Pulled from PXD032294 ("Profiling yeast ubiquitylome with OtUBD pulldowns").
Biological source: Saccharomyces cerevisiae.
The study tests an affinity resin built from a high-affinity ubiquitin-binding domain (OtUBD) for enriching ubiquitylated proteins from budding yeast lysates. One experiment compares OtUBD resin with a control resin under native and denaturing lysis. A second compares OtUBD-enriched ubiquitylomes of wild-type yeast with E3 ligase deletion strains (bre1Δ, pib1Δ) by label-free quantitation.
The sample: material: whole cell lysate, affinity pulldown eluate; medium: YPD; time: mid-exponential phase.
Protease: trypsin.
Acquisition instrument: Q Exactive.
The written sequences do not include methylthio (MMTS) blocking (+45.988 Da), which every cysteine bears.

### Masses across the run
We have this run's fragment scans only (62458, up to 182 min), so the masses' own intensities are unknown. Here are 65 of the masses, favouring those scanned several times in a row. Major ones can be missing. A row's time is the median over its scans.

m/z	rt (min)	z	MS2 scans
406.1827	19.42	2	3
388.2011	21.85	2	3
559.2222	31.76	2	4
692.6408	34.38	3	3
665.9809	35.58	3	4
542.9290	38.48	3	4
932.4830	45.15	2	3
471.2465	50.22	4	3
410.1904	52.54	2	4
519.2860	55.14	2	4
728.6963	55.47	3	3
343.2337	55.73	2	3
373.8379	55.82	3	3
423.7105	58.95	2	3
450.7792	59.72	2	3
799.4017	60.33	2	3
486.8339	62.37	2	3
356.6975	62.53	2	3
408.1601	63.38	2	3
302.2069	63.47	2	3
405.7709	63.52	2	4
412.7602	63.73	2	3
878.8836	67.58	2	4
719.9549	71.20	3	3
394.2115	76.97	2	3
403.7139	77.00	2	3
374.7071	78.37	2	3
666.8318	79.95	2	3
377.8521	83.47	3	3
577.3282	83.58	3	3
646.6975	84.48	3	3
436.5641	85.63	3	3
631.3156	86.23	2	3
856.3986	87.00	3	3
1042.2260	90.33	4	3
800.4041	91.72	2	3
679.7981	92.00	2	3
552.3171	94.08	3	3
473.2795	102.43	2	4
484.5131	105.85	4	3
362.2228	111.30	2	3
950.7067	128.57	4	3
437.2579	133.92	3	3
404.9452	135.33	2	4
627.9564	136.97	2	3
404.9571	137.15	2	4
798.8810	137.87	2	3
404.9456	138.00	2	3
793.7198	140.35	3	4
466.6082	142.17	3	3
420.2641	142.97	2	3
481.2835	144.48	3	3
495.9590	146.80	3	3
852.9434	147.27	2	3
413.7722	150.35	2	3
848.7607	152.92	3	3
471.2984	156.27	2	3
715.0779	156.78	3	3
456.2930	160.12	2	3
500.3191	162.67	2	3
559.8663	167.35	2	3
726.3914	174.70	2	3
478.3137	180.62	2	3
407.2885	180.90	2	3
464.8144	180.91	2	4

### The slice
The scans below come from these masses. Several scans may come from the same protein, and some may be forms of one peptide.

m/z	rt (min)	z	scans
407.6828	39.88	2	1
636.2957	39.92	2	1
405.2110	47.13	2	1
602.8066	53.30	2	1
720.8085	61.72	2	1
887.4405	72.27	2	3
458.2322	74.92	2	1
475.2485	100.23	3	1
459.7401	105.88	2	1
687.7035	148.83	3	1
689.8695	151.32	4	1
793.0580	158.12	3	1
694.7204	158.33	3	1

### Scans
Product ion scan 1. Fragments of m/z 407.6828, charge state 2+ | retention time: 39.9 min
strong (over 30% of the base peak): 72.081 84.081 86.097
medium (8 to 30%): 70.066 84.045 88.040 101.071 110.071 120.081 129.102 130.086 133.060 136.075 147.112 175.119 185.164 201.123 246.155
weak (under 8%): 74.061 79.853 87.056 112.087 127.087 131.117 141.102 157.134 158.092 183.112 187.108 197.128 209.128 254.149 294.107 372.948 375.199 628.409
Annotated peaks: -
Call: not identified

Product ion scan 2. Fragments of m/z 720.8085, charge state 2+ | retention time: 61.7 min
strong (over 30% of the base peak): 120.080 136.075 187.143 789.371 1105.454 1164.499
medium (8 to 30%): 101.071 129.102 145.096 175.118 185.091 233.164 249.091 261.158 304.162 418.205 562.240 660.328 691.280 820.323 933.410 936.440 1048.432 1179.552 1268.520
Annotated peaks:
- 175.118: y1 +R
- 304.162: y2 +E
- 562.240: y4 +EE
- 691.280: y5 +E
- 820.323: y6 +E
- 933.410: y7 +L
- 1048.432: y8 +D
- 1105.454: y9 +G
- 1268.520: y10 +Y
- 145.096: a2
- 136.075: imm(Y)
Call: ATYGDLEEEEER - 99%
From: DSC E3 ubiquitin ligase complex subunit 3 (DSC3, Q12015)

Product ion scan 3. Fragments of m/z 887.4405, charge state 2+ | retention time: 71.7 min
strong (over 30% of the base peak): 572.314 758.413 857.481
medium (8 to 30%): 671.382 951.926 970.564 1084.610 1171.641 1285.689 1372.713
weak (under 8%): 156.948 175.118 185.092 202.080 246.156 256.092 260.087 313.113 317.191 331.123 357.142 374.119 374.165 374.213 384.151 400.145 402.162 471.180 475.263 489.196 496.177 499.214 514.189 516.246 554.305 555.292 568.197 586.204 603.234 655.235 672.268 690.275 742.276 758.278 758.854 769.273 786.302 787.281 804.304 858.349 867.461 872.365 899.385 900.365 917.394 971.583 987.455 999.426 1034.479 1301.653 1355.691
Annotated peaks: -
Call: no reliable match

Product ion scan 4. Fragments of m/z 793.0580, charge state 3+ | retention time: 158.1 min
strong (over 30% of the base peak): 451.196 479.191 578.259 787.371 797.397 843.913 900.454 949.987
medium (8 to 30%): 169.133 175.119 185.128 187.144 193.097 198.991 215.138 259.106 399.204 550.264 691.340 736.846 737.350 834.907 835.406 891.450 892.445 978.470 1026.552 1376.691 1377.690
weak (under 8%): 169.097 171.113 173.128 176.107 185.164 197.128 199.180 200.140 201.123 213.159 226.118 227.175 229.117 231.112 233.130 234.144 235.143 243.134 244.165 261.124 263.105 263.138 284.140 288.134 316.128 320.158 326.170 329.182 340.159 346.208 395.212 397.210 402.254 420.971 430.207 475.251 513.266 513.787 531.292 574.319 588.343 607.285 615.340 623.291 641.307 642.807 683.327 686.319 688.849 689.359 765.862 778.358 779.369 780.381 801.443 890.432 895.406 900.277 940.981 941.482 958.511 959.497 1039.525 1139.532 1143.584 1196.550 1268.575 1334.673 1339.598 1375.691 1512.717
Annotated peaks:
- 175.119: y1 +R
- 402.254: y3 +AR
- 531.292: y4 +E
- 797.397: y6 +HE
- 399.204: y6 2+
- 607.285: y10 2+
- 642.807: y11 2+ +A
- 686.319: y12 2+ +S
- 736.846: y13 2+ +T
- 787.371: y14 2+ +T
- 843.913: y15 2+ +L
- 900.454: y16 2+ +I
- 949.987: y17 2+ +V
- 259.106: b2 +[Gln->pyro-Glu]-QF
- 316.128: b3 +G
- 479.191: b4 +Y
- 578.259: b5 +V
- 691.340: b6 +I
- 780.381: y6-NH3
- 895.406: y7-NH3
- 1139.532: y9-NH3
- 1196.550: y10-NH3
- 778.358: y14-H2O 2+
- 834.907: y15-H2O 2+
- 835.406: y15-NH3 2+
- 891.450: y16-H2O 2+
- 940.981: y17-H2O 2+
- 941.482: y17-NH3 2+
- 231.112: a2
- 288.134: a3
- 451.196: a4
- 550.264: a5
- 171.113: int(GI)
- 185.164: int(VI-CO)
- 187.144: int(LT-CO)
- 197.128: int(LT-H2O)
- 199.180: int(IL-CO)
- 213.159: int(VI)
- 215.138: int(LT)
- 227.175: int(IL)
- 235.143: int(YV-CO)
- 263.138: int(YV)
- 320.158: int(GYV)
- 329.182: int(SAGI)
- 737.350: y13 2+ M+1
Call: [Gln->pyro-Glu]-QFGYVILTTSAGIMDHEEARR - 99%
From: Small ribosomal subunit protein uS8A (RPS22A, P0C0W1) (or a close relative)

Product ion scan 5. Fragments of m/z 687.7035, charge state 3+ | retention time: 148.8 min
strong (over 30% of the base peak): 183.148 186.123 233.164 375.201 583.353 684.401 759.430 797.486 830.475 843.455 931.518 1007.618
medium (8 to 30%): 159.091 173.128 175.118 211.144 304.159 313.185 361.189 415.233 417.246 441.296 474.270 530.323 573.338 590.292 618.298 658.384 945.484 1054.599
Annotated peaks:
- 175.118: y1 +R
- 304.159: y2 +E
- 417.246: y3 +L
- 530.323: y4 +L
- 658.384: y5 +Q
- 759.430: y6 +T
- 830.475: y7 +A
- 931.518: y8 +T
- 375.201: b3 +LFN
- 474.270: b4 +V
- 573.338: b5 +V
- 233.164: a2
- 313.185: int(NVV)
Call: LFNVVVQDSQTATQLLER - 99%
From: Structural maintenance of chromosomes protein 2 (SMC2, P38989)

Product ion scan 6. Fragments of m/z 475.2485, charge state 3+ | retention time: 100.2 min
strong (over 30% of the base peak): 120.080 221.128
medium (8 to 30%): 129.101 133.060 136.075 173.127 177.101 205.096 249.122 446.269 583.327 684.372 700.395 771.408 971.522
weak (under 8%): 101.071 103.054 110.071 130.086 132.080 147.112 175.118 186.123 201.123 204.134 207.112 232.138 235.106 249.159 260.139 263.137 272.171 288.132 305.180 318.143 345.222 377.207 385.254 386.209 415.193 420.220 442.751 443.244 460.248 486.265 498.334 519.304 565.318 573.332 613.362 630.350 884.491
Annotated peaks:
- 175.118: y1 +R
- 232.138: y2 +G
- 345.222: y3 +I
- 446.269: y4 +T
- 583.327: y5 +H
- 684.372: y6 +T
- 771.408: y7 +S
- 386.209: y7 2+
- 884.491: y8 +I
- 442.751: y8 2+
- 971.522: y9 +S
- 486.265: y9 2+
- 205.096: b2 +FG
- 565.318: y5-H2O
- 288.132: b3-H2O
- 177.101: a2
- 173.127: int(SI-CO)
- 201.123: int(SI)
- 207.112: int(FS-CO)
- 221.128: int(TF-CO)
- 235.106: int(FS)
- 249.122: int(TF)
- 110.071: imm(H)
- 120.080: imm(F)
Call: FGTFSISTHTIGR - 99%
From: Multisubstrate pseudouridine synthase 7 (PUS7, Q08647)

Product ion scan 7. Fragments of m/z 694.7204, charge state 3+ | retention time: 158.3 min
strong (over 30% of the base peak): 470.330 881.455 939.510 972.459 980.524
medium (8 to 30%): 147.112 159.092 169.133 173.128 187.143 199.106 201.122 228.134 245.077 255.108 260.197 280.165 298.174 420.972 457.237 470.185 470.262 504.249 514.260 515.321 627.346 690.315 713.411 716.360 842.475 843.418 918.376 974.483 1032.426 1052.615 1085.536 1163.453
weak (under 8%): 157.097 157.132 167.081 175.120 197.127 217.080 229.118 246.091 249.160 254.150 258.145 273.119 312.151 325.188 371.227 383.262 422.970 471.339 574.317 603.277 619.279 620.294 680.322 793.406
Annotated peaks:
- 147.112: y1 +K
- 260.197: y2 +L
- 187.143: y3 2+ +L
- 470.330: y4 +P
- 713.411: y6 +QD
- 842.475: y7 +E
- 939.510: y8 +P
- 470.262: y8 2+
- 1052.615: y9 +L
- 273.119: b3 +ANS
- 457.237: b5 +LA
- 620.294: b6 +Y
- 255.108: b3-H2O
- 603.277: b6-NH3
- 716.360: b7-NH3
- 280.165: int(LPS-H2O)
- 298.174: int(LPS)
- 470.185: int(PEQD)
- 680.322: int(PEQDPL)
Call: ANSLAYLPSILPEQDPLLK - 99%
From: Serine/threonine-protein kinase PSK1 (PSK1, P31374)

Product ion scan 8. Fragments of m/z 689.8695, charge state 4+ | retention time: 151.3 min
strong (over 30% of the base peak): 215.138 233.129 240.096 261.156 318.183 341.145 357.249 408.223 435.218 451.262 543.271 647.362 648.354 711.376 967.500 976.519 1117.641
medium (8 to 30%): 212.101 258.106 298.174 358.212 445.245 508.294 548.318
Annotated peaks:
- 261.156: y2 +NK
- 435.218: y4 +SS
- 647.362: y6 +IV
- 976.519: y9 +TLD
- 451.262: b4
- 548.318: b5 +P
- 711.376: b6 +Y
- 967.500: b9 +QAG
- 215.138: int(TL)
- 298.174: int(SLP)
Call: IHSLPYQAGLFIVDSHTLDIVSSNK as its M+2 isotope - 90%
From: Serine/threonine-protein kinase PSK1 (PSK1, P31374)

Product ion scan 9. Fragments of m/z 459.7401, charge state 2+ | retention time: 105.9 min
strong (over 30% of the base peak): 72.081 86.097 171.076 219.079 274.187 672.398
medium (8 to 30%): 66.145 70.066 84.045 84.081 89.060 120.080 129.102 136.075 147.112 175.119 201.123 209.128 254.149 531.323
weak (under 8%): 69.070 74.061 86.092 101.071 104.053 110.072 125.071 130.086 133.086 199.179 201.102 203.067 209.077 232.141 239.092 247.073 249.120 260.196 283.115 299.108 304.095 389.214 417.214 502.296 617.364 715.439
Annotated peaks:
- 175.119: y1 +R
- 274.187: y2 +V
- 389.214: y3 +D
- 502.296: y4 +L
- 672.398: y6 +GL
- 247.073: b2 +DM
- 304.095: b3 +G
- 219.079: a2
- 72.081: imm(V)
- 86.097: imm(L/I)
- 104.053: imm(M)
Call: DMGLLDVR - 99%
From: Glycerol-3-phosphate dehydrogenase, mitochondrial (GUT2, P32191)

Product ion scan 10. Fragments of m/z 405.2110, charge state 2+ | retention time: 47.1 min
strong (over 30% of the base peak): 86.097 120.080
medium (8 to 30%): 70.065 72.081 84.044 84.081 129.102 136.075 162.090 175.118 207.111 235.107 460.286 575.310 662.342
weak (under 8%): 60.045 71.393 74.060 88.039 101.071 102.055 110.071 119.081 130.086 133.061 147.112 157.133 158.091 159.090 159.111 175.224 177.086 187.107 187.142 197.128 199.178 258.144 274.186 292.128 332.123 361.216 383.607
Annotated peaks:
- 175.118: y1 +R
- 274.186: y2 +V
- 361.216: y3 +S
- 460.286: y4 +V
- 575.310: y5 +D
- 662.342: y6 +S
- 235.107: b2 +FS
- 158.091: y1-NH3
- 332.123: b3-H2O
- 207.111: a2
- 159.111: int(VS-CO)
- 187.107: int(VS)
- 60.045: imm(S)
- 72.081: imm(V)
- 88.039: imm(D)
- 120.080: imm(F)
Call: FSDVSVR - 99%
From: DSC E3 ubiquitin ligase complex subunit 3 (DSC3, Q12015)

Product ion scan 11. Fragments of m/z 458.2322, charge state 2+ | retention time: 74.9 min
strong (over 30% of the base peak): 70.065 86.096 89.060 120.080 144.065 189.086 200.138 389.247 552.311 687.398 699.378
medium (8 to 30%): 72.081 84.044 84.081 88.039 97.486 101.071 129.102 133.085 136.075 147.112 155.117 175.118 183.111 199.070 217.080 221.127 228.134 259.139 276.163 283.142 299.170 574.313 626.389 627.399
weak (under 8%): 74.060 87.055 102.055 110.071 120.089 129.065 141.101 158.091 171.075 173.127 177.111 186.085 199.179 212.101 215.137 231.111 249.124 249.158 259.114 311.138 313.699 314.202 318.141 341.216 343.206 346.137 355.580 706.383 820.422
Annotated peaks:
- 175.118: y1 +R
- 276.163: y2 +T
- 389.247: y3 +I
- 552.311: y4 +Y
- 699.378: y5 +F
- 217.080: b2 +DT
- 158.091: y1-NH3
- 259.139: y2-NH3
- 199.070: b2-H2O
- 346.137: b3-H2O
- 88.039: a1
- 189.086: a2
- 215.137: int(IT)
- 221.127: int(TF-CO)
- 231.111: int(TF-H2O)
- 249.124: int(TF)
- 283.142: int(FY-CO)
- 311.138: int(FY)
- 74.060: imm(T)
- 86.096: imm(L/I)
- 120.080: imm(F)
- 136.075: imm(Y)
Call: DTFYITR - 99%
From: Actin-like protein ARP9 (ARP9, Q05123)

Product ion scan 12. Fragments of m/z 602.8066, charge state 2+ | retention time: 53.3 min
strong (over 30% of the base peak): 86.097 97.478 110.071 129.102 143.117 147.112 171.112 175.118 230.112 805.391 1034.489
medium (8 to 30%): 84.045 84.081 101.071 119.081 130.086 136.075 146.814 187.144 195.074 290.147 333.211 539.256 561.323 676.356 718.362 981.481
Annotated peaks:
- 147.112: y1 +K
- 333.211: y3 +SV
- 561.323: y5 +ID
- 805.391: y7 +ED
- 1034.489: y9 +TQ
- 171.112: b2 +AV
- 129.102: y1-H2O
- 130.086: y1-NH3
- 143.117: a2
- 230.112: int(TQ)
- 84.045: imm(E-H2O)
- 84.081: imm(K-NH3)
- 86.097: imm(L/I)
- 101.071: imm(Q)
Call: AVTQEDIDSVK - 99%
From: Multisubstrate pseudouridine synthase 7 (PUS7, Q08647)

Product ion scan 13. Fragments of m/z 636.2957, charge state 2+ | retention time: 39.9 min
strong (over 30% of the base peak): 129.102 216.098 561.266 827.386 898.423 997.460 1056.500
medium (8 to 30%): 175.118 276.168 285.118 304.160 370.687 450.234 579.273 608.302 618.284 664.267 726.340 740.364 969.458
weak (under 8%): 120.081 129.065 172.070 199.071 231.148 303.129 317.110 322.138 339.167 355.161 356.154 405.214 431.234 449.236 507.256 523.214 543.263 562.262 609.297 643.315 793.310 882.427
Annotated peaks:
- 175.118: y1 +R
- 304.160: y2 +E
- 405.214: y3 +T
- 579.273: y5 +SS
- 726.340: y6 +F
- 827.386: y7 +T
- 898.423: y8 +A
- 969.458: y9 +A
- 1056.500: y10 +S
- 216.098: b2 +TN
- 303.129: b3 +S
- 561.266: y5-H2O
- 355.161: y6-NH3 2+
- 199.071: b2-NH3
- 285.118: b3-H2O
- 356.154: b4-H2O
- 322.138: int(FSS)
- 120.081: imm(F)
Call: TNSAATFSSTER - 99%
From: Phosphatase PSR1 (PSR1, Q07800)

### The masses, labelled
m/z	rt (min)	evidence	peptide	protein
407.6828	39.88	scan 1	unknown	-
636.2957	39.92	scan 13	TNSAATFSSTER	PSR1
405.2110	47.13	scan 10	FSDVSVR	DSC3
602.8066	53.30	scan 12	AVTQEDIDSVK	PUS7
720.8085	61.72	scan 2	ATYGDLEEEEER	DSC3
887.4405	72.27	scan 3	unknown	-
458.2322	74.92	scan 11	DTFYITR	ARP9
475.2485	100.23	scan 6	FGTFSISTHTIGR	PUS7
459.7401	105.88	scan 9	DMGLLDVR	GUT2
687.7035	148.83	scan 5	LFNVVVQDSQTATQLLER	SMC2
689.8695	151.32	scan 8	IHSLPYQAGLFIVDSHTLDIVSSNK as its M+2 isotope	PSK1
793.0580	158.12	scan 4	[Gln->pyro-Glu]-QFGYVILTTSAGIMDHEEARR	RPS22A (or a close relative)
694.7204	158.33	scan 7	ANSLAYLPSILPEQDPLLK	PSK1

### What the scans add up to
- Scans 2 and 10: 2 peptides of DSC E3 ubiquitin ligase complex subunit 3 (DSC3, Q12015). These scans cover residues 30-36 and 177-188 of its 292 residues.
- Scans 6 and 12: 2 peptides of Multisubstrate pseudouridine synthase 7 (PUS7, Q08647). These scans cover residues 348-360 and 512-522 of its 676 residues.
- Scans 7 and 8: 2 peptides of Serine/threonine-protein kinase PSK1 (PSK1, P31374). These scans cover residues 253-271 and 742-766 of its 1356 residues.